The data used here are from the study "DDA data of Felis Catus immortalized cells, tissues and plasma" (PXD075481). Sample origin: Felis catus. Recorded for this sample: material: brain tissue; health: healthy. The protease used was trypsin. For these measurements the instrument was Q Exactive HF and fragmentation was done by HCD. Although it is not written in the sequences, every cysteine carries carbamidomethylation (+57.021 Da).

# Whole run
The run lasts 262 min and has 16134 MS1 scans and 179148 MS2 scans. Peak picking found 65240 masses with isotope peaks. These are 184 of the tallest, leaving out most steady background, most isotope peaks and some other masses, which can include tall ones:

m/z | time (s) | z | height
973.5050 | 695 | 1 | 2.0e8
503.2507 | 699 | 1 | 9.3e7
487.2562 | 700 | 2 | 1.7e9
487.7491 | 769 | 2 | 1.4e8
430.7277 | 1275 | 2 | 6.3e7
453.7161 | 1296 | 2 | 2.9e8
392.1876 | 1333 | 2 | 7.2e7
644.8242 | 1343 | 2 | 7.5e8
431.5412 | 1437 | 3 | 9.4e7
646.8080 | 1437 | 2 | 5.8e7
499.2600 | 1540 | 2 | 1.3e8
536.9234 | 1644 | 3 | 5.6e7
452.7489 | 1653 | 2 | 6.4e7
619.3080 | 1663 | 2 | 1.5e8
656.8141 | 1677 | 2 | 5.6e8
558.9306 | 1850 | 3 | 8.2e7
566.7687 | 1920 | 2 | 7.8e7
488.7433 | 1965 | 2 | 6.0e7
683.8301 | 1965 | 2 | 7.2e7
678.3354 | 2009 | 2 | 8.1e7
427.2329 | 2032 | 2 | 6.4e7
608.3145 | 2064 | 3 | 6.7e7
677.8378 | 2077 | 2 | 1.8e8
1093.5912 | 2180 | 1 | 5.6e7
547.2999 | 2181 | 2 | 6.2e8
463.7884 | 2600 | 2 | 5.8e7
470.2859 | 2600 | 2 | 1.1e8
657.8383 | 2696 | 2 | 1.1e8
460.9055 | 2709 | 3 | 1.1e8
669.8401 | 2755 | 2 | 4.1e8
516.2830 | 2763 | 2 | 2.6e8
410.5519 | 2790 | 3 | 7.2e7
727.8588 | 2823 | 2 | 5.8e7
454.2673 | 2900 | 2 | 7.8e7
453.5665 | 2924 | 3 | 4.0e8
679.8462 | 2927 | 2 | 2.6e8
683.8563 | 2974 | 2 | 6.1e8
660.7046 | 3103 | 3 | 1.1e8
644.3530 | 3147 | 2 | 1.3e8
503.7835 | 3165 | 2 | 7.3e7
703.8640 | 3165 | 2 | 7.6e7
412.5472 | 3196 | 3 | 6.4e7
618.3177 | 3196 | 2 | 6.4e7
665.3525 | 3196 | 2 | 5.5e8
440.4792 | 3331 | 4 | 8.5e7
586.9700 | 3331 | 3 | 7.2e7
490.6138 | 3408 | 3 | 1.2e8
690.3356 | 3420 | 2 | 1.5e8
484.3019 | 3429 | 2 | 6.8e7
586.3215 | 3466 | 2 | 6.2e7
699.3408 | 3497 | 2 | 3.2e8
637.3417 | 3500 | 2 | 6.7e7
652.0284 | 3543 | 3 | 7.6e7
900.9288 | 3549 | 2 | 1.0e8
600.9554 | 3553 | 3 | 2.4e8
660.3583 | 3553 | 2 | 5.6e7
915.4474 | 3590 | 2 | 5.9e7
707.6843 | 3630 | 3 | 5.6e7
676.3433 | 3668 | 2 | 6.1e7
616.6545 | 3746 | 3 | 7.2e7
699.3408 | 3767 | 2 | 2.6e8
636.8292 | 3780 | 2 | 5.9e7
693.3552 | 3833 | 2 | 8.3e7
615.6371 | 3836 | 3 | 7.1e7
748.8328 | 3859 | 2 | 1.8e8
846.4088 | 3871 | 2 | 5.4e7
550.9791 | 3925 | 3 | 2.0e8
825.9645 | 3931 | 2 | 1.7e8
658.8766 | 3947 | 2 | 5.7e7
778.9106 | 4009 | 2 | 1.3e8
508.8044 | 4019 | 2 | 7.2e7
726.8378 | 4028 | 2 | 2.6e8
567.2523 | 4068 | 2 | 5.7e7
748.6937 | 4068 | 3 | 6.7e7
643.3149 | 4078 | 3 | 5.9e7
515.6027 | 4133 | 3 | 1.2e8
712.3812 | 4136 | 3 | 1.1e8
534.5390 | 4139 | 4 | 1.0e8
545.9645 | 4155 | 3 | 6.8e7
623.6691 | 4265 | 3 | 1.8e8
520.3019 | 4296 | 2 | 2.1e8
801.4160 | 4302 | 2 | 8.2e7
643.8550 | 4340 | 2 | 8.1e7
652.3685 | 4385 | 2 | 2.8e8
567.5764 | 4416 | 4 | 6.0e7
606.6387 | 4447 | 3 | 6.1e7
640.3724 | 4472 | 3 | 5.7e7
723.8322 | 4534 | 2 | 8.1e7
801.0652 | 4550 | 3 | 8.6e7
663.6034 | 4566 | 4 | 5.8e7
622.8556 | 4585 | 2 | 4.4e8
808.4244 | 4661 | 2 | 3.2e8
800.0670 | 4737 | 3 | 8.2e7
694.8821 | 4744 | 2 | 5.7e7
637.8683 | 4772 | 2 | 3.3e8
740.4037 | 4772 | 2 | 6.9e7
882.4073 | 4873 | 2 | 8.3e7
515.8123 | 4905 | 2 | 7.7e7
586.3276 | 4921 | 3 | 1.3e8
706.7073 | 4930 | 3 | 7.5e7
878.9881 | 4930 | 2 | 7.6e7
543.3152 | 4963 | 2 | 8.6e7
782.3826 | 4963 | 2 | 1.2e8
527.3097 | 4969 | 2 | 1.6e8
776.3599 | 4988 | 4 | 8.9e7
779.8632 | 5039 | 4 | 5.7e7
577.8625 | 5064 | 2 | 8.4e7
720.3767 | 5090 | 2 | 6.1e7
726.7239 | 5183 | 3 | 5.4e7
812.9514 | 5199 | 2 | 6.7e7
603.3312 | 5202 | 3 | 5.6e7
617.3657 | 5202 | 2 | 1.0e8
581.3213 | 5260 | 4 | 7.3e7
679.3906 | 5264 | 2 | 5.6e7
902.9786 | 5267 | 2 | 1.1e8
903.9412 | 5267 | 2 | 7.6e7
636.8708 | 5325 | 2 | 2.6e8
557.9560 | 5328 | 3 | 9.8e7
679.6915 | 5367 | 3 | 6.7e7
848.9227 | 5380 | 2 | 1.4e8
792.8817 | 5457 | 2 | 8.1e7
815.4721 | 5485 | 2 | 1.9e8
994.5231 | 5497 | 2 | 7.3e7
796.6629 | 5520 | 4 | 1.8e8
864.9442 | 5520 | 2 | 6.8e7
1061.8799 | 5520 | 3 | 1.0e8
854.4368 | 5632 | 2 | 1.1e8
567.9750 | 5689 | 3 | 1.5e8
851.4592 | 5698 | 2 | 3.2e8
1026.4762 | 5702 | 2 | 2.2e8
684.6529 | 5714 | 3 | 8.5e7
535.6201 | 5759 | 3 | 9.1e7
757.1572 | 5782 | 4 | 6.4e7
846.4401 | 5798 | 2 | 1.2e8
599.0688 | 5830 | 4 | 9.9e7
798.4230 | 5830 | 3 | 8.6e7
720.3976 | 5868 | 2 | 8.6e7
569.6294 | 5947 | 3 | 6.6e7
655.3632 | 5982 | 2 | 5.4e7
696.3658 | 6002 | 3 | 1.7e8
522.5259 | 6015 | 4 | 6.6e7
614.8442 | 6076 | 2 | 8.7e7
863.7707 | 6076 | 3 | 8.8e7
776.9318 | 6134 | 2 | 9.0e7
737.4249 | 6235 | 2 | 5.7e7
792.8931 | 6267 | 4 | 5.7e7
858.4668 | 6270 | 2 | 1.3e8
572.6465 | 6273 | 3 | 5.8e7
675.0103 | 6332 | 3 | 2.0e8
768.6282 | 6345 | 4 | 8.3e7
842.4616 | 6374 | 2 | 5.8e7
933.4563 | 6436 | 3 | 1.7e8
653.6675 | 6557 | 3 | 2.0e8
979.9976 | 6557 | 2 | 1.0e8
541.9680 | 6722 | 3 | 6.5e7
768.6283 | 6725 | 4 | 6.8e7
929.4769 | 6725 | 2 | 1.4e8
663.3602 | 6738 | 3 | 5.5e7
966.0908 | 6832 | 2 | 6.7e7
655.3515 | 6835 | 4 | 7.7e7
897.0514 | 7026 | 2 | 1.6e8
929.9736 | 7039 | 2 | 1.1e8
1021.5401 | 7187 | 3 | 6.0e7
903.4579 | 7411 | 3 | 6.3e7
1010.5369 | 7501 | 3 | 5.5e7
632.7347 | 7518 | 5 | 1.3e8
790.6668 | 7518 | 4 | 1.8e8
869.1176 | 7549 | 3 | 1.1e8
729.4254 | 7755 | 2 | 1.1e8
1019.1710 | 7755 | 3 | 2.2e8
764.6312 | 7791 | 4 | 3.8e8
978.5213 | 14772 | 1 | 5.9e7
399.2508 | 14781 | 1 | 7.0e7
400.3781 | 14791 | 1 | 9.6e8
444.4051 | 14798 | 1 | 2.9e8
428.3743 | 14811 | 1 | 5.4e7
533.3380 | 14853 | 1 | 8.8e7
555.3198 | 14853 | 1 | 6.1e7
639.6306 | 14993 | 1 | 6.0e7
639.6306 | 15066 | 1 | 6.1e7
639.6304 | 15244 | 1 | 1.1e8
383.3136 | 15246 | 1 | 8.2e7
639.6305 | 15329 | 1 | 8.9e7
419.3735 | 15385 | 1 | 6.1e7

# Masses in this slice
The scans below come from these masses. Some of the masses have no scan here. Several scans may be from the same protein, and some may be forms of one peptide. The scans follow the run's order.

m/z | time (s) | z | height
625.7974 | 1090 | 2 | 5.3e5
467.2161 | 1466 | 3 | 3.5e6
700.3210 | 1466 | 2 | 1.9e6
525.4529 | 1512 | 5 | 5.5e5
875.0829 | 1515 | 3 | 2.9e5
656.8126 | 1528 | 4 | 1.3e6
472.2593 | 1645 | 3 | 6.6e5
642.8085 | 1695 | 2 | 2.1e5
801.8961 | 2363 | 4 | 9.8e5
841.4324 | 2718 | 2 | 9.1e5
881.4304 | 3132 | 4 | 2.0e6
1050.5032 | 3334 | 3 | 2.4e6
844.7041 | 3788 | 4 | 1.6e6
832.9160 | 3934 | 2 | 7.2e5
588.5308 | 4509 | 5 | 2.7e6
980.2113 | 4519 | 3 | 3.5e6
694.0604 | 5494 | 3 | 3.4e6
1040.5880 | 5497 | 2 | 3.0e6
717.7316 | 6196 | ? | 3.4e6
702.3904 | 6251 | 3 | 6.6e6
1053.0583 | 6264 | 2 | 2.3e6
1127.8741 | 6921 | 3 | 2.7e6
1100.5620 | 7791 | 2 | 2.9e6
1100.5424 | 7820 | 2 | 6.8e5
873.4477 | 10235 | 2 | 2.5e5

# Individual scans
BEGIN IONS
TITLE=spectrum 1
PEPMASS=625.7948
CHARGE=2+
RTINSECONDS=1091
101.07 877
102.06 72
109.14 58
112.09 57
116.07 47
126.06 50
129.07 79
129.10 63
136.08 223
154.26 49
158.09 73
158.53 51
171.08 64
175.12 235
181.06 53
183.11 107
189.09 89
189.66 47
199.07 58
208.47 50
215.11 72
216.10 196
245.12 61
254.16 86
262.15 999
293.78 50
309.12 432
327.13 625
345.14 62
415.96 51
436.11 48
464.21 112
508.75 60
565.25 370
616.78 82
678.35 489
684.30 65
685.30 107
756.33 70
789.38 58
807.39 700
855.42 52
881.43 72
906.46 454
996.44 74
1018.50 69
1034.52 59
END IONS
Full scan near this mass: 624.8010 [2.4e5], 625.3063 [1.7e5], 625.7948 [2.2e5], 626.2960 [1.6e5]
Plausible peptides:
1) ESQVELTSDSR	0.99
Marked peaks: Q immonium at 101.07, a1 at 102.06, R-NH3 immonium at 112.09, y1-NH3 at 158.09, y1 at 175.12, a2 at 189.09, b2-H2O at 199.07, SQ internal at 216.10, y2-NH3 at 245.12, y2 at 262.15, b3-H2O at 327.13, b3 at 345.14, y4 at 464.21, y9-H2O^2 at 508.75, y5 at 565.25, precursor-H2O^2 at 616.78, y6 at 678.35, y7-H2O at 789.38, y7 at 807.39, y8 at 906.46, y9 at 1034.52

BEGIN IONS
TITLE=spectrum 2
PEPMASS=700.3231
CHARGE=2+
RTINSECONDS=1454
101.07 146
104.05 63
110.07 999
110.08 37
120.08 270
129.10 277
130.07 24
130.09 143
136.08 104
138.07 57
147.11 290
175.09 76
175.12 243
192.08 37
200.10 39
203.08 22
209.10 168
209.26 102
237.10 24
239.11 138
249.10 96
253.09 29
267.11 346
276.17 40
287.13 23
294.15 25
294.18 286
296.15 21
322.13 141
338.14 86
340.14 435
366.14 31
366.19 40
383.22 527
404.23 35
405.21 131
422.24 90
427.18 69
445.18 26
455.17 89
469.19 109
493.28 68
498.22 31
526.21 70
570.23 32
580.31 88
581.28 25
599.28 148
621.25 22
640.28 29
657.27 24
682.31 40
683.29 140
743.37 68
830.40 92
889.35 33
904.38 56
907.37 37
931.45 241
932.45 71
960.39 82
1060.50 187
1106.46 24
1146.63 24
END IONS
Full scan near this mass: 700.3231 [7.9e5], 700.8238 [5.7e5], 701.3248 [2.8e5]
Plausible peptides:
1) MAHETSYSAQFK	0.99
Marked peaks: Q immonium at 101.07, M immonium at 104.05, H immonium at 110.07, F immonium at 120.08, y1-H2O at 129.10, y1-NH3 at 130.09, Y immonium at 136.08, y1 at 147.11, a2 at 175.09, AQ internal at 200.10, b2 at 203.08, AH internal at 209.10, HE-CO internal at 239.11, HE-H2O internal at 249.10, HE internal at 267.11, y2-H2O at 276.17, SAQ internal at 287.13, y2 at 294.18, b3-H2O at 322.13, AHE internal at 338.14, b3 at 340.14, y3-H2O at 404.23, y3-NH3 at 405.21, y3 at 422.24, b8-H2O^2 at 445.18, b4 at 469.19, y4 at 493.28, b5 at 570.23, y5 at 580.31, y10^2 at 599.28, b6 at 657.27, y6 at 743.37, y7 at 830.40, b8-H2O at 889.35, b8 at 907.37, y8 at 931.45, b9-H2O at 960.39, y9 at 1060.50, b10 at 1106.46

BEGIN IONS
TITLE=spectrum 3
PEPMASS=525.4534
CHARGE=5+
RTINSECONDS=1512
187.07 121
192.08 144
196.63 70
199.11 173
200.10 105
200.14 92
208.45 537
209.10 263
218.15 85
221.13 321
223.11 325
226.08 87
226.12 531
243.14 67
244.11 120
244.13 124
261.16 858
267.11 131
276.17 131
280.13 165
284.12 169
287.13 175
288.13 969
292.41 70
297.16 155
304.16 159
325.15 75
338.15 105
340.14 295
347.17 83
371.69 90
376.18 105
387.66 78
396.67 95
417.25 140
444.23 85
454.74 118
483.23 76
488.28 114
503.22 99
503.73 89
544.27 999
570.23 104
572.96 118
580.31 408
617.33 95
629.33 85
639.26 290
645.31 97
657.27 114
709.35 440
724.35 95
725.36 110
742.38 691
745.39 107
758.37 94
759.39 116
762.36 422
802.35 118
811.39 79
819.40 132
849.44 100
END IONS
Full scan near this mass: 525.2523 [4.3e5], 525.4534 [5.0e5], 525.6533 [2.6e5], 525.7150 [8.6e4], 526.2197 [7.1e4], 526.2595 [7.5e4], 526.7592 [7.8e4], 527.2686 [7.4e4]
Plausible peptides:
1) MAHETSYSAQFKGEANKPTPADNK selected as M+1	0.80
2) MAHETSYSAQFKGEAN[Deamidated]KPTPADNK	0.10
Marked peaks for the leading candidate: y2-NH3 at 244.13, y2 at 261.16, PAD internal at 284.12, SAQ internal at 287.13, AHE internal at 338.15, b3 at 340.14, y7^2 at 371.69, y3 at 376.18, y5 at 544.27, b5 at 570.23, b6-H2O at 639.26, y6 at 645.31, b6 at 657.27, y7-H2O at 724.35, y7-NH3 at 725.36, y7 at 742.38, y16-H2O^2 at 849.44

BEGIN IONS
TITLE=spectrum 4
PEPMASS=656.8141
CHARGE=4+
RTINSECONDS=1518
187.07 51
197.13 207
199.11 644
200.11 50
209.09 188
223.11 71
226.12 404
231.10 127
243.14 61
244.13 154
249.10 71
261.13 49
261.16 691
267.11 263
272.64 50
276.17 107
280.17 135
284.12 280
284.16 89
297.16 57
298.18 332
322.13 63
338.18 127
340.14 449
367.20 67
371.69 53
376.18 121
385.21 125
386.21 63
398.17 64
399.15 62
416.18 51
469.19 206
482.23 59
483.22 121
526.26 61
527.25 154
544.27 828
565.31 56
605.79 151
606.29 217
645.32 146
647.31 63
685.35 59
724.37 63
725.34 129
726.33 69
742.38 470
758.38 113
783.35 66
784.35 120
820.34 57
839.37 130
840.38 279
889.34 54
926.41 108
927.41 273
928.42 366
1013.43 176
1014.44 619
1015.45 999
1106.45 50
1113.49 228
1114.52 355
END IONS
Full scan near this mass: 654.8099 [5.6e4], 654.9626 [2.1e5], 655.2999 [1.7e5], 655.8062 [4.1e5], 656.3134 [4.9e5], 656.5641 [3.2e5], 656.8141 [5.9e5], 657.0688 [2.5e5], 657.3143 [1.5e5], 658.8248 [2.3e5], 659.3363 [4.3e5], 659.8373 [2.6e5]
Plausible peptides:
1) MAHETSYSAQFKGEANKPTPADNK selected as M+2	0.85
2) MAHETSYSAQFKGEAN[Deamidated]KPTPADNK selected as M+1	0.05
Marked peaks for the leading candidate: y2-H2O at 243.14, y2-NH3 at 244.13, y2 at 261.16, y5^2 at 272.64, PAD internal at 284.12, b3-H2O at 322.13, b3 at 340.14, PTPA internal at 367.20, y7^2 at 371.69, y3 at 376.18, PADN internal at 398.17, b4 at 469.19, PTPAD internal at 482.23, y5-H2O at 526.26, y5-NH3 at 527.25, y5 at 544.27, y6 at 645.32, y13^2 at 685.35, y7-H2O at 724.37, y7-NH3 at 725.34, y7 at 742.38, b14^2 at 784.35, b7 at 820.34, b8-H2O at 889.34, b10 at 1106.45

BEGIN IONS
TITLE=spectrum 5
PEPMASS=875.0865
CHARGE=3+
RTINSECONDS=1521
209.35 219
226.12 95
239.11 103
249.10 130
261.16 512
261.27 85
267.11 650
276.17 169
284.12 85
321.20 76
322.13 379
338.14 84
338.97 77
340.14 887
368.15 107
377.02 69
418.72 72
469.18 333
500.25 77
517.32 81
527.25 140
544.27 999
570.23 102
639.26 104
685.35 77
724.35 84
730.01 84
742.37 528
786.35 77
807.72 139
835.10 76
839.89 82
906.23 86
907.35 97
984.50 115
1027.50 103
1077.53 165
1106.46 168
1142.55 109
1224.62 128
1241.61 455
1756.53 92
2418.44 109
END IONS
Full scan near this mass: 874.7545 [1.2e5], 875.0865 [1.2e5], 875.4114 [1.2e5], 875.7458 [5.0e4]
Plausible peptides:
1) MAHETSYSAQFKGEANKPTPADNK selected as M+1	0.90
Marked peaks: HE-CO internal at 239.11, HE-H2O internal at 249.10, y2 at 261.16, HE internal at 267.11, FK internal at 276.17, PAD internal at 284.12, b3-H2O at 322.13, AHE internal at 338.14, b3 at 340.14, HET internal at 368.15, b4 at 469.18, y5-NH3 at 527.25, y5 at 544.27, b5 at 570.23, b6-H2O at 639.26, y13^2 at 685.35, y7-H2O at 724.35, y7 at 742.37, b8 at 907.35, y9 at 984.50, y20^2 at 1077.53, b10 at 1106.46, y12 at 1241.61

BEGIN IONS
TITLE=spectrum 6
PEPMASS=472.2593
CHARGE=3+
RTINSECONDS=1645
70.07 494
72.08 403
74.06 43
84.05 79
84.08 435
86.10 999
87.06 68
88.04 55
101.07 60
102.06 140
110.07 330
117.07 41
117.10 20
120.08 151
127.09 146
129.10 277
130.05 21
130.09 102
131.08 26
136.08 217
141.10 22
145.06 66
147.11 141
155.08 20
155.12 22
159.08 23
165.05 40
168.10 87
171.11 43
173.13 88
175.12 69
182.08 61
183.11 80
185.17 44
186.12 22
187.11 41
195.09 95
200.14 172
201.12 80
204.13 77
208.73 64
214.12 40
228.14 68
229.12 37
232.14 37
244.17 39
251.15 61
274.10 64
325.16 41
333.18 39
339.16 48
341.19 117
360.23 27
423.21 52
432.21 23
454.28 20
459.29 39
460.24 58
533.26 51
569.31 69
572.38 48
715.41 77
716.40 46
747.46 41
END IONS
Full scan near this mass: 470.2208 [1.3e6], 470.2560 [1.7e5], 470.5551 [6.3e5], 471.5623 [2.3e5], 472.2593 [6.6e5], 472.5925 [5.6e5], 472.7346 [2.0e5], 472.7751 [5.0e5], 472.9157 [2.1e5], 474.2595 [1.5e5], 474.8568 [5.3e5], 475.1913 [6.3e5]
Plausible peptides:
1) KTESSLSLDIHGK	0.98
Marked peaks: y1^2 at 74.06, E-H2O immonium at 84.05, K-NH3 immonium at 84.08, L/I immonium at 86.10, D immonium at 88.04, E immonium at 102.06, H immonium at 110.07, y1-H2O at 129.10, y1-NH3 at 130.09, y1 at 147.11, y2-H2O at 186.12, y2-NH3 at 187.11, y2 at 204.13, y3 at 341.19, y4 at 454.28, b5 at 533.26, y5 at 569.31
Another precursor seems to contribute: SGEVLVNVK, 2+, precursor 472.78. Ions: b2 at 145.06, b3 at 274.10, y3 at 360.23, y4 at 459.29, y5 at 572.38

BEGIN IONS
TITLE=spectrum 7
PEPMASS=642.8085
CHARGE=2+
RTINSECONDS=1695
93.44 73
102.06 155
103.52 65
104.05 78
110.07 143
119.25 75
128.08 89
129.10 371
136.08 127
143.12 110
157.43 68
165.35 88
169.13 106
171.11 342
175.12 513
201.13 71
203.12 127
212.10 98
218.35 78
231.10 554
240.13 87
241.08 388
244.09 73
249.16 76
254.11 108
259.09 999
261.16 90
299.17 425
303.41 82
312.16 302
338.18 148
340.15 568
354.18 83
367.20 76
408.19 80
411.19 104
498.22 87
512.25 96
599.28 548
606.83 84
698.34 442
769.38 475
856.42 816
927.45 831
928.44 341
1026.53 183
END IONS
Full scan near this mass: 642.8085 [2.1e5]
Plausible peptides:
1) EEVASAVSSSYR	0.99
Marked peaks: a1 at 102.06, Y immonium at 136.08, VA-CO internal at 143.12, VA internal at 171.11, y1 at 175.12, a2 at 231.10, b2-H2O at 241.08, b2 at 259.09, y2 at 338.18, b3-H2O at 340.15, b4-H2O at 411.19, b5-H2O at 498.22, y4 at 512.25, y5 at 599.28, y6 at 698.34, y7 at 769.38, y8 at 856.42, y9 at 927.45, y10 at 1026.53

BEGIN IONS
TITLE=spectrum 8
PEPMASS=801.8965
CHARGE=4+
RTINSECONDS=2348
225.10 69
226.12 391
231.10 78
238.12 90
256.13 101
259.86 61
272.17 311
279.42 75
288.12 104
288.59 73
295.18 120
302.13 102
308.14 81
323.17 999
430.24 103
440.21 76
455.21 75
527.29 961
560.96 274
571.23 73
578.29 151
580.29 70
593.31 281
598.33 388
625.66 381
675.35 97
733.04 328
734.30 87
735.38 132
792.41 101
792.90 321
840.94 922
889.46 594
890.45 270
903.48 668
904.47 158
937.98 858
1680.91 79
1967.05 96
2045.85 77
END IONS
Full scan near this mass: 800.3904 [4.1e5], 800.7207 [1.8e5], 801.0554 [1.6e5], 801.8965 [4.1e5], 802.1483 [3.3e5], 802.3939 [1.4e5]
Plausible peptides:
1) YSEATEAPSAPPQPPPPQQQAQPAHAPPSAR selected as M+1	0.85
Marked peaks: PQ internal at 226.12, TE internal at 231.10, APS-H2O internal at 238.12, APS internal at 256.13, SEA internal at 288.12, EAT internal at 302.13, PPQ internal at 323.17, y4 at 430.24, y5 at 527.29, y16^3 at 560.96, PSAPPQ internal at 578.29, y17^3 at 593.31, y6 at 598.33, y18^3 at 625.66, y21^3 at 733.04, b7-H2O at 734.30, y7 at 735.38, y15^2 at 792.41, y15^2 13C at 792.90, y16^2 at 840.94, y17^2 at 889.46, y9 at 903.48, y18^2 at 937.98

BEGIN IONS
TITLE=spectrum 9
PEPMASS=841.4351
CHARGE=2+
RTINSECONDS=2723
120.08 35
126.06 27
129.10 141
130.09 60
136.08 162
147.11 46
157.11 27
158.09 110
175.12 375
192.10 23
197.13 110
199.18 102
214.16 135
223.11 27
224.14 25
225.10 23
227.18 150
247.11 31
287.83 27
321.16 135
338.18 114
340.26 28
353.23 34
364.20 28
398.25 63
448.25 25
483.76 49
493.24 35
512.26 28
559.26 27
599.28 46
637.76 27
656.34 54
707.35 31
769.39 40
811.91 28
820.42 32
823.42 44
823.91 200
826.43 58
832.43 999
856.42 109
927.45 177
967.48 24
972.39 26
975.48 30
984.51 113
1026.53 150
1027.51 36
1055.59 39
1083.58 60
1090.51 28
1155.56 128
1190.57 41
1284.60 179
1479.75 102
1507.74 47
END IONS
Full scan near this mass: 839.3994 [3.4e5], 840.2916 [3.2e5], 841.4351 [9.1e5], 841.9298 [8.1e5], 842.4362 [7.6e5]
Against scan 7, the neutral mass is about 397.25 Da heavier. The peaks in common include that scan's y1, y2, y4, y5, y7, y8, y9 and y10. Shifted by that mass: that scan's b2 to 656.34 (b5 here).
Plausible peptides:
1) QIREEVASAVSSSYR	0.99
Marked peaks: Y immonium at 136.08, y1-H2O at 157.11, y1-NH3 at 158.09, y1 at 175.12, a2 at 214.16, b2-H2O at 224.14, y2-NH3 at 321.16, y2 at 338.18, b3 at 398.25, b9-H2O^2 at 483.76, y4 at 512.26, y5 at 599.28, b5 at 656.34, y7 at 769.39, precursor-H2O^2 at 832.43, y8 at 856.42, y9 at 927.45, b9-NH3 at 967.48, b9 at 984.51, y10 at 1026.53, a10 at 1055.59, b10 at 1083.58, y11 at 1155.56, y12 at 1284.60, a14 at 1479.75, b14 at 1507.74

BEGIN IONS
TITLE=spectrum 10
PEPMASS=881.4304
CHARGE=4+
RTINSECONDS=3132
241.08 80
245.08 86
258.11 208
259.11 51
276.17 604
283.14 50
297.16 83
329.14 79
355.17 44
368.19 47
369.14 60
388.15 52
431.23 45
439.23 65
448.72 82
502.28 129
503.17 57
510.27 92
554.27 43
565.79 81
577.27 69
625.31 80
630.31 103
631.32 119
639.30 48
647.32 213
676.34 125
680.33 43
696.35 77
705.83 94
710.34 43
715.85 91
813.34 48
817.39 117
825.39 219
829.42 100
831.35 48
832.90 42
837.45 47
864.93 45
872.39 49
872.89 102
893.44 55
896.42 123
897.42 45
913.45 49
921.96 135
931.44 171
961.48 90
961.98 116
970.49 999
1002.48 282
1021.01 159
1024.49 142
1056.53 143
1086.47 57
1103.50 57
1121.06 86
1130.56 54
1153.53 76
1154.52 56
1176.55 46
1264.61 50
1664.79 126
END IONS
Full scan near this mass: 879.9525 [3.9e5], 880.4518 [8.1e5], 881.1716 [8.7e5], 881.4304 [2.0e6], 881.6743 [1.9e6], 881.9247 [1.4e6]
Plausible peptides:
1) WPAQAAAEAQEQEATPGGAGGLAAGKPSGADERDTR selected as M+1	0.70
2) PWAQAAAEAQEQEATPGGAGGLAAGKPSGADERDTR selected as M+1	0.25
Marked peaks for the leading candidate: DE internal at 245.08, QE internal at 258.11, y2 at 276.17, PGGA internal at 283.14, PAQ internal at 297.16, EAQ internal at 329.14, b3 at 355.17, PAQA internal at 368.19, PAQAA internal at 439.23, PAQAAA internal at 510.27, b5 at 554.27, b6 at 625.31, y21^3 at 647.32, y5 at 676.34, y13^2 at 680.33, b7 at 696.35, y14^2 at 715.85, b8 at 825.39, y17^2 at 829.42, y18^2 at 864.93, y19^2 at 893.44, b9 at 896.42, y20-NH3^2 at 913.45, y20^2 at 921.96, y21-H2O^2 at 961.48, y21-NH3^2 at 961.98, y21^2 at 970.49, y22^2 at 1021.01, b10 at 1024.49, y23^2 at 1056.53, y10-NH3 at 1086.47, y10 at 1103.50, y24^2 at 1121.06, b11 at 1153.53, y25-NH3^2 at 1176.55

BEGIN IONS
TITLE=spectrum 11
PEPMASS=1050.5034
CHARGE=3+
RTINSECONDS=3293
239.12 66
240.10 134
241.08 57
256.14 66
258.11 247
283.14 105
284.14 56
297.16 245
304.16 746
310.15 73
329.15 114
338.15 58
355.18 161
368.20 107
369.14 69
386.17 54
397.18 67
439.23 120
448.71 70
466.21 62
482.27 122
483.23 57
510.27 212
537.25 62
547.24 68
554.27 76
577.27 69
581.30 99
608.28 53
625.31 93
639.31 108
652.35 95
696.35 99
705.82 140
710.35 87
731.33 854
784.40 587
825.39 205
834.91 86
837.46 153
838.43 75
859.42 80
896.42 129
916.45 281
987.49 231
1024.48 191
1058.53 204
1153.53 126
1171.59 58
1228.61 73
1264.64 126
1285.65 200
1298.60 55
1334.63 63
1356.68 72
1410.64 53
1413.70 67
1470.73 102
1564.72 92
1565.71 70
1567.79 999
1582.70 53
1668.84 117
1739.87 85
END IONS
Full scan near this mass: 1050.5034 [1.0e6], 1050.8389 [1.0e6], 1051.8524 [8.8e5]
Plausible peptides:
1) WPAQAAAEAQEQEATPGGAGGLAAGKPSGADER	0.95
Marked peaks: QE-H2O internal at 240.10, a2 at 256.14, QE internal at 258.11, PGGA internal at 283.14, b2 at 284.14, PAQ internal at 297.16, y2 at 304.16, EAQ internal at 329.15, b3 at 355.18, QEQ internal at 386.17, PGGAGG internal at 397.18, PAQAA internal at 439.23, b4-NH3 at 466.21, b4 at 483.23, PAQAAA internal at 510.27, b5-NH3 at 537.25, y5 at 547.24, b5 at 554.27, b6-NH3 at 608.28, b6 at 625.31, b7 at 696.35, y7 at 731.33, y18^2 at 784.40, b8 at 825.39, y19^2 at 834.91, y8 at 859.42, b9 at 896.42, y9 at 916.45, y10 at 987.49, b10 at 1024.48, y11 at 1058.53, b11 at 1153.53, y12 at 1171.59, y13 at 1228.61, y14 at 1285.65, y28^2 at 1298.60, y15 at 1356.68, b13 at 1410.64, y16 at 1413.70, y17 at 1470.73, b15-H2O at 1564.72, b15-NH3 at 1565.71, y18 at 1567.79, b15 at 1582.70, y19 at 1668.84, y20 at 1739.87

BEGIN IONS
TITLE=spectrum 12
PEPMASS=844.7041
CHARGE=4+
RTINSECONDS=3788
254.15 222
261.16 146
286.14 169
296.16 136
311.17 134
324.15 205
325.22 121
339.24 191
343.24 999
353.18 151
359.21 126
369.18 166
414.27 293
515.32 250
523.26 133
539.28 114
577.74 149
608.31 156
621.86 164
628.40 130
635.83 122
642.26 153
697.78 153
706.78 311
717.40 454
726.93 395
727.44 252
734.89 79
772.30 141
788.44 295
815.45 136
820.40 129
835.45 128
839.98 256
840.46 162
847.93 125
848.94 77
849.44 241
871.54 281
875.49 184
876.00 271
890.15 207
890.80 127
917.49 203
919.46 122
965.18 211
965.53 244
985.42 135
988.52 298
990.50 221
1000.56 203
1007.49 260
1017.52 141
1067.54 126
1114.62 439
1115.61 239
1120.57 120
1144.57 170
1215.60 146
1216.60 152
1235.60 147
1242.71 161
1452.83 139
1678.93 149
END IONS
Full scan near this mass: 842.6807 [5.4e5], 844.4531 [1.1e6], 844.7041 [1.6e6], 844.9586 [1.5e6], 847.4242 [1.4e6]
Plausible peptides:
1) DLGPVGPAPVKDQDHVAPEPLKNEGSVITAPVK selected as M+1	0.85
Marked peaks: GPV internal at 254.15, b3 at 286.14, GPVG internal at 311.17, PEP internal at 324.15, y3-H2O at 325.22, PLK internal at 339.24, y3 at 343.24, y4 at 414.27, y5 at 515.32, b6 at 539.28, y12^2 at 621.86, y6 at 628.40, y14^2 at 726.93, y16^2 at 839.98, b17^2 at 848.94, b17^2 13C at 849.44, y9 at 871.54, y17^2 at 875.49, y25^3 at 890.15, y28^3 at 965.18, y10 at 1000.56, y11 at 1114.62, y12 at 1242.71, y14 at 1452.83, y16 at 1678.93

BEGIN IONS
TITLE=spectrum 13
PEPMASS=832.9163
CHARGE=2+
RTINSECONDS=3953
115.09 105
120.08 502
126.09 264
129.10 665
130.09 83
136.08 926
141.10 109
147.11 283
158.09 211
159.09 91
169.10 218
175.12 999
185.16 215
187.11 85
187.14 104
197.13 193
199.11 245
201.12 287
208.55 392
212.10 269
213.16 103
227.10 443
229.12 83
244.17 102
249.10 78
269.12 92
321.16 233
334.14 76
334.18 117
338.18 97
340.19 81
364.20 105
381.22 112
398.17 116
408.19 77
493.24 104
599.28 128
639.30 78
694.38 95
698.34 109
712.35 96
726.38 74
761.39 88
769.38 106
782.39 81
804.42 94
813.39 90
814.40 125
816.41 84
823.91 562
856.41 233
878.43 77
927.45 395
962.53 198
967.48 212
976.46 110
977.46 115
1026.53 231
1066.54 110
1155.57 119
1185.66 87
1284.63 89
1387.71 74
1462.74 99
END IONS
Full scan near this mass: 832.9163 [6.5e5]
Compared with scan 9, the neutral mass is about 17.04 Da lighter. Shared peaks include that scan's y1, y2, y5, y7, y8, y9, y10 and y11. Shifted by that mass: that scan's b3 to 381.22, b5 to 639.30, b9 to 967.48, b10 to 1066.54.
Plausible peptides:
1) [Gln->pyro-Glu]-QIREEVASAVSSSYR	0.99
Marked peaks: Y immonium at 136.08, y1-NH3 at 158.09, VS-H2O internal at 169.10, y1 at 175.12, VS internal at 187.11, a2 at 197.13, y2-NH3 at 321.16, y2 at 338.18, b3-NH3 at 364.20, b3 at 381.22, y3-NH3 at 408.19, b4-NH3 at 493.24, y5 at 599.28, b5 at 639.30, y6 at 698.34, y13-NH3^2 at 712.35, y7 at 769.38, precursor-H2O^2 at 823.91, y8 at 856.41, b8-H2O at 878.43, y9 at 927.45, b9 at 967.48, y10 at 1026.53, b10 at 1066.54, y11 at 1155.57

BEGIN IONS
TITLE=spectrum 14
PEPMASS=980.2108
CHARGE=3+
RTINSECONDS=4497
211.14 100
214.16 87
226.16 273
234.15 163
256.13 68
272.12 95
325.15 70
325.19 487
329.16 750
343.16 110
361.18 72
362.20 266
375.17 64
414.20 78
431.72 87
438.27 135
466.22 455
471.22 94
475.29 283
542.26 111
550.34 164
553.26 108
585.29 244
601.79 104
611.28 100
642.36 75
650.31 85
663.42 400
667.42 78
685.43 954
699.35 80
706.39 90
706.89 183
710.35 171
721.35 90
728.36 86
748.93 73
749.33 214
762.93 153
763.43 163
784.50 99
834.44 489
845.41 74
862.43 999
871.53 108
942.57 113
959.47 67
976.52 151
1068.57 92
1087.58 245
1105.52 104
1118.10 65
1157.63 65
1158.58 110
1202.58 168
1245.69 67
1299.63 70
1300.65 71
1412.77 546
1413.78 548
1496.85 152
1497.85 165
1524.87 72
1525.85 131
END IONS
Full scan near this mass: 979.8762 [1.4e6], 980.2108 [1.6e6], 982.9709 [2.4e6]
Plausible peptides:
1) RGDHPWIPKPVQIPASSQASVPILGASK selected as M+2	0.99
Marked peaks: IP internal at 211.14, PK internal at 226.16, y2 at 234.15, PAS internal at 256.13, PVQ internal at 325.19, b3 at 329.16, PASS internal at 343.16, y4 at 362.20, b6^2 at 375.17, b7^2 at 431.72, PVQI internal at 438.27, b4 at 466.22, PASSQ internal at 471.22, y5 at 475.29, PASSQA internal at 542.26, PKPVQ internal at 550.34, b11^2 at 642.36, PKPVQI internal at 663.42, y7-H2O at 667.42, y7 at 685.43, b12^2 at 706.39, y15^2 at 706.89, b13^2 at 762.93, y16^2 at 763.43, y8 at 784.50, a7 at 834.44, b7-NH3 at 845.41, b7 at 862.43, y9 at 871.53, y10 at 942.57, b8 at 959.47, b9 at 1087.58, b21-NH3^2 at 1118.10, y12 at 1157.63, y15 at 1412.77, y15 13C at 1413.78, a13 at 1496.85, a13 13C at 1497.85, b13 at 1524.87, y16 at 1525.85

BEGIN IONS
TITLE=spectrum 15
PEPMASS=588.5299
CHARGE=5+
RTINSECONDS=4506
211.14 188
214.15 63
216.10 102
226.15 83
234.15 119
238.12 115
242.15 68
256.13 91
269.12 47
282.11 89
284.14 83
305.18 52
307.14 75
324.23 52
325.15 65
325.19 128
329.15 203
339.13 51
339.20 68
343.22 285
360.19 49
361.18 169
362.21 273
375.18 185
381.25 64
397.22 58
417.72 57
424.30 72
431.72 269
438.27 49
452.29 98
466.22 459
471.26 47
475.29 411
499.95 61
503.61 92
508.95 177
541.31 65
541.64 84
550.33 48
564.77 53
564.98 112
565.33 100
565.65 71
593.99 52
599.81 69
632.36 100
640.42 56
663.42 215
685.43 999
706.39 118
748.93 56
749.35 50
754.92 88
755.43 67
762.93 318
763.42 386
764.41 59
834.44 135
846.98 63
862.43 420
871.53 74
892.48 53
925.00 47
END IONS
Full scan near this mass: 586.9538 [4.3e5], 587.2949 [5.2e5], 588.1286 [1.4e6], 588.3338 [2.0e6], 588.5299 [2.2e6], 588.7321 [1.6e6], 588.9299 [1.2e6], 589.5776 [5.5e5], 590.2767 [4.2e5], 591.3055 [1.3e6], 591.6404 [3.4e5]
Plausible peptides:
1) RGDHPWIPKPVQIPASSQASVPILGASK selected as M+2	0.90
2) RGDHPWIPKPVQIPASSQ[Deamidated]ASVPILGASK selected as M+1	0.10
Marked peaks for the leading candidate: IP internal at 211.14, QI-CO internal at 214.15, SQ internal at 216.10, PK internal at 226.15, y2 at 234.15, PAS-H2O internal at 238.12, QI internal at 242.15, PAS internal at 256.13, PW internal at 284.14, y3 at 305.18, PIL internal at 324.23, PVQ internal at 325.19, b3 at 329.15, QIP internal at 339.20, y7^2 at 343.22, y4 at 362.21, b6^2 at 375.18, PILG internal at 381.25, PWI internal at 397.22, b7^2 at 431.72, PVQI internal at 438.27, PILGA internal at 452.29, b4 at 466.22, b12^3 at 471.26, y5 at 475.29, b13^3 at 508.95, b14^3 at 541.31, PKPVQ internal at 550.33, b15^3 at 564.98, b16^3 at 593.99, PKPVQI internal at 663.42, y7 at 685.43, b12^2 at 706.39, b6 at 749.35, y16-NH3^2 at 754.92, b13^2 at 762.93, a7 at 834.44, b15^2 at 846.98, b7 at 862.43, y9 at 871.53, b17-H2O^2 at 925.00

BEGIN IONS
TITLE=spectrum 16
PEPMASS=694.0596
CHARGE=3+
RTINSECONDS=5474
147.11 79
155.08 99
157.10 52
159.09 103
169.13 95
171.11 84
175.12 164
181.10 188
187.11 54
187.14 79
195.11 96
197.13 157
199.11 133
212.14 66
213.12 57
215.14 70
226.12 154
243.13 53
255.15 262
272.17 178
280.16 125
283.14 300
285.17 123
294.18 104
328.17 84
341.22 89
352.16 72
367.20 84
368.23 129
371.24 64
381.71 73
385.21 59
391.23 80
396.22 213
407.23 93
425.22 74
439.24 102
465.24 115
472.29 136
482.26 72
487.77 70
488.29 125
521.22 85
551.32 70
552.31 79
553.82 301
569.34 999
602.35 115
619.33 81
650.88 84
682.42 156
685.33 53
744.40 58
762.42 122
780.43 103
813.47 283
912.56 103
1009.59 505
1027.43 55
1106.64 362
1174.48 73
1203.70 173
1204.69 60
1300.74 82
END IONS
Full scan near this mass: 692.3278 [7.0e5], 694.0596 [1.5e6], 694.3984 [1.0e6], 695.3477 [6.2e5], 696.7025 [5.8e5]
Plausible peptides:
1) GPQLPTVSPPPPVMIPTVPR	0.99
Marked peaks: b2 at 155.08, PV-CO internal at 169.13, PT-CO internal at 171.11, y1 at 175.12, PT-H2O internal at 181.10, VS internal at 187.11, PP internal at 195.11, PV internal at 197.13, PT internal at 199.11, PQ internal at 226.12, a3 at 255.15, y2 at 272.17, b3 at 283.14, y5^2 at 285.17, PPV internal at 294.18, PVM internal at 328.17, a4 at 368.23, y3 at 371.24, PTVS internal at 385.21, PPPV internal at 391.23, b4 at 396.22, PPVM internal at 425.22, y4 at 472.29, PTVSP internal at 482.26, PPPPV internal at 488.29, y5-H2O at 551.32, y5-NH3 at 552.31, y10^2 at 553.82, y5 at 569.34, y11^2 at 602.35, PPPPVM internal at 619.33, y12^2 at 650.88, y6 at 682.42, b8-H2O at 762.42, b8 at 780.43, y7 at 813.47, y9 at 1009.59, y10 at 1106.64, y11 at 1203.70, y12 at 1300.74

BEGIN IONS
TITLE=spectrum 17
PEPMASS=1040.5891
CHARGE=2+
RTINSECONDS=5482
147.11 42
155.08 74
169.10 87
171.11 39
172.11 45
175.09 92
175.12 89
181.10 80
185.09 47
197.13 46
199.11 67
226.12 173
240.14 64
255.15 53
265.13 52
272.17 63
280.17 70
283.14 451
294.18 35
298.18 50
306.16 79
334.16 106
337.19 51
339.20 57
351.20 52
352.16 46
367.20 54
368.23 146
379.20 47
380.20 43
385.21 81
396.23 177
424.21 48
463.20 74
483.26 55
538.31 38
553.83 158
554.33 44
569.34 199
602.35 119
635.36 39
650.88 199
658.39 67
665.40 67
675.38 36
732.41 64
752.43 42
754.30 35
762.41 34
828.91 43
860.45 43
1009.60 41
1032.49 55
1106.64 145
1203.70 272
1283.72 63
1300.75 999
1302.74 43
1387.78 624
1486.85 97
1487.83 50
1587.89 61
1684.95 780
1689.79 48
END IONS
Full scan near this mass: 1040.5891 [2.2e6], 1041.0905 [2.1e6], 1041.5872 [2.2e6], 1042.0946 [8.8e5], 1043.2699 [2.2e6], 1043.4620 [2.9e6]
Same neutral mass as scan 16, in a different charge state and at about the same time. Shared peaks include that scan's y2, y5, y10, y10^2, y11, y11^2, y12 and y12^2.
Plausible peptides:
1) GPQLPTVSPPPPVMIPTVPR	0.99
Marked peaks: b2 at 155.08, PT-CO internal at 171.11, y1 at 175.12, PT-H2O internal at 181.10, SP internal at 185.09, PV internal at 197.13, PT internal at 199.11, PQ internal at 226.12, a3 at 255.15, b3-H2O at 265.13, y2 at 272.17, PTV-H2O internal at 280.17, b3 at 283.14, PPV internal at 294.18, PTV internal at 298.18, PQL internal at 339.20, a4 at 368.23, b4-NH3 at 379.20, PTVS internal at 385.21, b4 at 396.23, PPVMI internal at 538.31, y10^2 at 553.83, y5 at 569.34, y11^2 at 602.35, PPPVMI internal at 635.36, y12^2 at 650.88, y6-NH3 at 665.40, b7-H2O at 675.38, b9-NH3 at 860.45, y10 at 1106.64, y11 at 1203.70, y12-NH3 at 1283.72, y12 at 1300.75, y13 at 1387.78, y14 at 1486.85, y15 at 1587.89, y16 at 1684.95

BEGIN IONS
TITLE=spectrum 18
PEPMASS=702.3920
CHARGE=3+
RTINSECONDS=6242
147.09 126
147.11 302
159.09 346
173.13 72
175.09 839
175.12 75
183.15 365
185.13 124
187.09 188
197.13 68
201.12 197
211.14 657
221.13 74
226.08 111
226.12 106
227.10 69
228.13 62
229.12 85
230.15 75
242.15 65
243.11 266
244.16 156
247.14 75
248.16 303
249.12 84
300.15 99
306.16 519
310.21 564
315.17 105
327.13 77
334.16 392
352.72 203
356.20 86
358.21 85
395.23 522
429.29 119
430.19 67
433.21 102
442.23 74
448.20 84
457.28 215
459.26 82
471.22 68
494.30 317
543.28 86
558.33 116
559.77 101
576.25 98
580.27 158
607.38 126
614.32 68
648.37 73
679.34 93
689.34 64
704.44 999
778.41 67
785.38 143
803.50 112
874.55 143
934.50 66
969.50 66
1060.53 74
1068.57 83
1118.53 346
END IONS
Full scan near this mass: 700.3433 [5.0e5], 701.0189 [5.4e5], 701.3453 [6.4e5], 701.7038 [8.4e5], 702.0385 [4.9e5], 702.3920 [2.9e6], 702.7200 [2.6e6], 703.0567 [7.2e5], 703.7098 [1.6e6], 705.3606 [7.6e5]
Plausible peptides:
1) FWNQLDKADIAVPLVFTK	0.99
Marked peaks: y1 at 147.11, W immonium at 159.09, PL-CO internal at 183.15, IA internal at 185.13, VP internal at 197.13, LD-CO internal at 201.12, PL internal at 211.14, FT-CO internal at 221.13, LD internal at 229.12, y2-H2O at 230.15, QL internal at 242.15, NQ internal at 243.11, VF internal at 247.14, y2 at 248.16, FT internal at 249.12, ADI internal at 300.15, a2 at 306.16, VPL internal at 310.21, DKA internal at 315.17, b2 at 334.16, y6^2 at 352.72, NQL internal at 356.20, y3 at 395.23, b3-H2O at 430.19, b3 at 448.20, PLVF internal at 457.28, NQLD internal at 471.22, y4 at 494.30, PLVFT internal at 558.33, b9^2 at 559.77, b4 at 576.25, y5 at 607.38, b5 at 689.34, y6 at 704.44, y7 at 803.50, b9 at 1118.53

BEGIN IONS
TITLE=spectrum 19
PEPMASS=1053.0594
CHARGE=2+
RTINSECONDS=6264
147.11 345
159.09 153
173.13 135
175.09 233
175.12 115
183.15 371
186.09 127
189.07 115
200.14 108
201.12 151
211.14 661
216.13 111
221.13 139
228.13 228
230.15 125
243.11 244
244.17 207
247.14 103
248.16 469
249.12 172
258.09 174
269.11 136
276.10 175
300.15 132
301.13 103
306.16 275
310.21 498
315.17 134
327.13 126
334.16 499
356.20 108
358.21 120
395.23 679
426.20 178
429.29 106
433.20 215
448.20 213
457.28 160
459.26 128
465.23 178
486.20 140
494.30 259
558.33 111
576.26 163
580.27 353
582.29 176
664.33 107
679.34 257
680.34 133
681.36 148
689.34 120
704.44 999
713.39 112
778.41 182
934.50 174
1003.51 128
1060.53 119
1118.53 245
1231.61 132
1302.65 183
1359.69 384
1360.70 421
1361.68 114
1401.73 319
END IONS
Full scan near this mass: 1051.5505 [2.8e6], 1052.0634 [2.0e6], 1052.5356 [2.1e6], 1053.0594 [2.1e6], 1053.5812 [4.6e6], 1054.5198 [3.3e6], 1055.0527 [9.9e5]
The same neutral mass as scan 18, at another charge and at about the same time. The peaks in common include scan 18's b4, b5, b9, y1, y2, y3, y4 and y6.
Plausible peptides:
1) FWNQLDKADIAVPLVFTK	0.99
Marked peaks: y1 at 147.11, W immonium at 159.09, y2-H2O at 230.15, y2 at 248.16, ADI internal at 300.15, a2 at 306.16, VPL internal at 310.21, DKA internal at 315.17, b2 at 334.16, NQL internal at 356.20, y3 at 395.23, b3 at 448.20, PLVF internal at 457.28, y4 at 494.30, PLVFT internal at 558.33, b4 at 576.26, b5 at 689.34, y6 at 704.44, b8 at 1003.51, b9 at 1118.53, b10 at 1231.61, b11 at 1302.65, b12 at 1401.73
Another precursor seems to contribute: GMSLNLEPDNVGVVVFGNDK, 2+, precursor 1052.52. Ions: b2 at 189.07, b3 at 276.10, y4 at 433.20, y5 at 580.27, y6 at 679.34, y7 at 778.41, y9 at 934.50, y13 at 1359.69

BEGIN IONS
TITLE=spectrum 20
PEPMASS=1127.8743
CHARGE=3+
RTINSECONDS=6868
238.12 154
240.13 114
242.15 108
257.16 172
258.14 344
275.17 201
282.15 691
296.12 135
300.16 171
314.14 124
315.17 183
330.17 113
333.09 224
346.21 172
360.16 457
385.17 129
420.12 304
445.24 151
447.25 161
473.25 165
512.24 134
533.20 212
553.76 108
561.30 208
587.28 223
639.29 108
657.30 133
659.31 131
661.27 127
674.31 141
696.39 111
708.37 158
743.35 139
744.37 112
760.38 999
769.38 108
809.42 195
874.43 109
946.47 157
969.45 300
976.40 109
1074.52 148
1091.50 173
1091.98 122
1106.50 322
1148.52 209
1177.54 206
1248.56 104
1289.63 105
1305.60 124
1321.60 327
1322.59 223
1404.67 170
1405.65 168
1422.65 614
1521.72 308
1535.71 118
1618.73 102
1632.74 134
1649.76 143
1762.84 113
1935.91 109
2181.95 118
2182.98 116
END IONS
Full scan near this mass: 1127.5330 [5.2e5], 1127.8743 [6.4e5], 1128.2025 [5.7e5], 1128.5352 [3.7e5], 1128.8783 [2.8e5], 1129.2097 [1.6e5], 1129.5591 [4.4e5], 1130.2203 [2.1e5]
Plausible peptides: no peptide assigned

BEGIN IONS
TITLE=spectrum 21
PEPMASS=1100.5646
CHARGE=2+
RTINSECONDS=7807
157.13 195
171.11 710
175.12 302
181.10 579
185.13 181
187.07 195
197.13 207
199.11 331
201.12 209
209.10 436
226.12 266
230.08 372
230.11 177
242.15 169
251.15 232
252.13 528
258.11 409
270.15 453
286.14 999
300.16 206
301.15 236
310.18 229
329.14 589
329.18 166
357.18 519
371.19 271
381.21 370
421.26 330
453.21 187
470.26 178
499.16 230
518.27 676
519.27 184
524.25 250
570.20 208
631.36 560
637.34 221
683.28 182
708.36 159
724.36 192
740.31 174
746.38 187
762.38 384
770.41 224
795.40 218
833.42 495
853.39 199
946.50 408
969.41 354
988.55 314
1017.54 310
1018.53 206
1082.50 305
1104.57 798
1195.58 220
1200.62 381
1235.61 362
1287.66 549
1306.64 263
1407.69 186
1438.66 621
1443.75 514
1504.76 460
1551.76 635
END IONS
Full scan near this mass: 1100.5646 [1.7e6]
Plausible peptides:
1) NDVLDSLGVSPDLLPEDFVR	0.90
Marked peaks: y1 at 175.12, b2 at 230.08, a3 at 301.15, b3 at 329.14, y3 at 421.26, y4-H2O at 518.27, y6 at 762.38, y14-NH3^2 at 770.41, y8 at 988.55, y10 at 1200.62, y11 at 1287.66, y13 at 1443.75

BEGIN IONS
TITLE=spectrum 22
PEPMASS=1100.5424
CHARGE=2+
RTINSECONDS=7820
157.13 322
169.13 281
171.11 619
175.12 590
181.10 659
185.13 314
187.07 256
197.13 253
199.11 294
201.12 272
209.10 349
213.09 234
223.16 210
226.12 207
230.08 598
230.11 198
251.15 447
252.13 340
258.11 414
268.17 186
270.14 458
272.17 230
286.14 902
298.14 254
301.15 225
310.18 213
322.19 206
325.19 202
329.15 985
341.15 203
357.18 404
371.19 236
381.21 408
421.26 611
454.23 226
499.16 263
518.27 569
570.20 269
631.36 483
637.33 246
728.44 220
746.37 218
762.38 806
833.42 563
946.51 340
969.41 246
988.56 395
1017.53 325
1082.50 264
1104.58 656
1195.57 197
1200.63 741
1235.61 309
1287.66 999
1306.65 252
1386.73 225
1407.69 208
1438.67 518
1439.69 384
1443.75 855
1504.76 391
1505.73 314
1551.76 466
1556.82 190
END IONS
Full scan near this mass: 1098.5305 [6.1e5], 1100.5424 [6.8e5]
Same precursor as scan 21 and at about the same time. Recurring here: scan 21's b3, y1, y3, y6, y8, y10, y11 and y13.
Plausible peptides:
1) NDVLDSLGVSPDLLPEDFVR	0.90
Marked peaks: y1 at 175.12, b2 at 230.08, a3 at 301.15, b3 at 329.15, y3 at 421.26, y4-H2O at 518.27, y6 at 762.38, y8 at 988.56, y10 at 1200.63, y11 at 1287.66, y12 at 1386.73, y13 at 1443.75, y14 at 1556.82

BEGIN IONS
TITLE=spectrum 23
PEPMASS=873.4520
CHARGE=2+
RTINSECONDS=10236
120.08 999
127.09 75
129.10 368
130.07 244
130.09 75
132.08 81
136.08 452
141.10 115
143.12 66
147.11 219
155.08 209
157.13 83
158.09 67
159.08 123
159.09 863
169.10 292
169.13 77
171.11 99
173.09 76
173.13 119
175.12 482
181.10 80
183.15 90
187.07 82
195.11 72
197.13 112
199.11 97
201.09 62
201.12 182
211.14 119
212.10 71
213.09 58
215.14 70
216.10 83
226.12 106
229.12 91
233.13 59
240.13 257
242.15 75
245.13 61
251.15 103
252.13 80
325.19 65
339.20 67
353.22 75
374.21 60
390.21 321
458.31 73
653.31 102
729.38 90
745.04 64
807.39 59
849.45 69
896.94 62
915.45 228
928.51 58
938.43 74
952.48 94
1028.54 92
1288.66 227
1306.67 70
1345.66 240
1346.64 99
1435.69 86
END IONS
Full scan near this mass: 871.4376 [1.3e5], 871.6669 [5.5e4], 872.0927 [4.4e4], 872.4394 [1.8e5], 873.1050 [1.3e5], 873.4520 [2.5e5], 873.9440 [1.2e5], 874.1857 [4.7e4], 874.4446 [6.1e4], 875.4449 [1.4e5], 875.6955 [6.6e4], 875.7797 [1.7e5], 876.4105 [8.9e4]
Plausible peptides:
1) LTWGPYLWFYMLR	0.99
Marked peaks: F immonium at 120.08, GP-CO internal at 127.09, Y immonium at 136.08, GP internal at 155.08, y1-NH3 at 158.09, W immonium at 159.09, y1 at 175.12, b2-H2O at 197.13, b2 at 215.14, ML internal at 245.13, PYL internal at 374.21, y5 at 729.38, y6 at 915.45, y7 at 1028.54, y9 at 1288.66, y10 at 1345.66

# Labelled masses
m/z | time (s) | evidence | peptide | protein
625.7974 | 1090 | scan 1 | ESQVELTSDSR | MAP6
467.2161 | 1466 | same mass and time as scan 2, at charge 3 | MAHETSYSAQFK | MAP6
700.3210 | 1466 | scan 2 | MAHETSYSAQFK | MAP6
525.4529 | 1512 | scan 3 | MAHETSYSAQFKGEANKPTPADNK selected as M+1 (uncertain) | MAP6
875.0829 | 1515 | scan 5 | MAHETSYSAQFKGEANKPTPADNK selected as M+1 | MAP6
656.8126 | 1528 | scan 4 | MAHETSYSAQFKGEANKPTPADNK selected as M+2 | MAP6
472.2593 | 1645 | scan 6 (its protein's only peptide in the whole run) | KTESSLSLDIHGK | SIPA1L1 (rests on one peptide)
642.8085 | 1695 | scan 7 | EEVASAVSSSYR | MAP6
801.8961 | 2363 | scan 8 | YSEATEAPSAPPQPPPPQQQAQPAHAPPSAR selected as M+1 | MAP6
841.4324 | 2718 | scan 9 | QIREEVASAVSSSYR | MAP6
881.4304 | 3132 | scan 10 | WPAQAAAEAQEQEATPGGAGGLAAGKPSGADERDTR selected as M+1 (uncertain) | MAP6, if the peptide is right
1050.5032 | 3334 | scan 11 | WPAQAAAEAQEQEATPGGAGGLAAGKPSGADER | MAP6
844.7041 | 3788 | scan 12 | DLGPVGPAPVKDQDHVAPEPLKNEGSVITAPVK selected as M+1 | MAP6
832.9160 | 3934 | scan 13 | [Gln->pyro-Glu]-QIREEVASAVSSSYR | MAP6
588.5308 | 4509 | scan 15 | RGDHPWIPKPVQIPASSQASVPILGASK selected as M+2 | MAP6
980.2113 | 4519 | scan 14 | RGDHPWIPKPVQIPASSQASVPILGASK selected as M+2 | MAP6
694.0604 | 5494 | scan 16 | GPQLPTVSPPPPVMIPTVPR | MAP6
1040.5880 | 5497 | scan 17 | GPQLPTVSPPPPVMIPTVPR | MAP6
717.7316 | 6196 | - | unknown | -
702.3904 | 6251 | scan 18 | FWNQLDKADIAVPLVFTK | MAP6
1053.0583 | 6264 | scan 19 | FWNQLDKADIAVPLVFTK | MAP6
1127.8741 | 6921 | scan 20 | unknown | -
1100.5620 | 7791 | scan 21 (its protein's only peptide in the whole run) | NDVLDSLGVSPDLLPEDFVR | SAE1 (rests on one peptide)
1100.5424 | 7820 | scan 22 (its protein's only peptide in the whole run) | NDVLDSLGVSPDLLPEDFVR | SAE1 (rests on one peptide)
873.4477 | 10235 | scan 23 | LTWGPYLWFYMLR | FAM177A1

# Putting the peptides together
- Scans 1, 2, 3, 4, 5, 7, 8, 9, 11, 12, 13, 14, 15, 16, 17, 18 and 19: 11 peptides of Microtubule associated protein 6 (MAP6, A0ABI7ZTN6). These scans cover residues 15-63, 170-197, 206-238, 290-304, 332-355, 441-451, 508-540 and 743-762 of its 770 residues. Scan 10 may belong here too.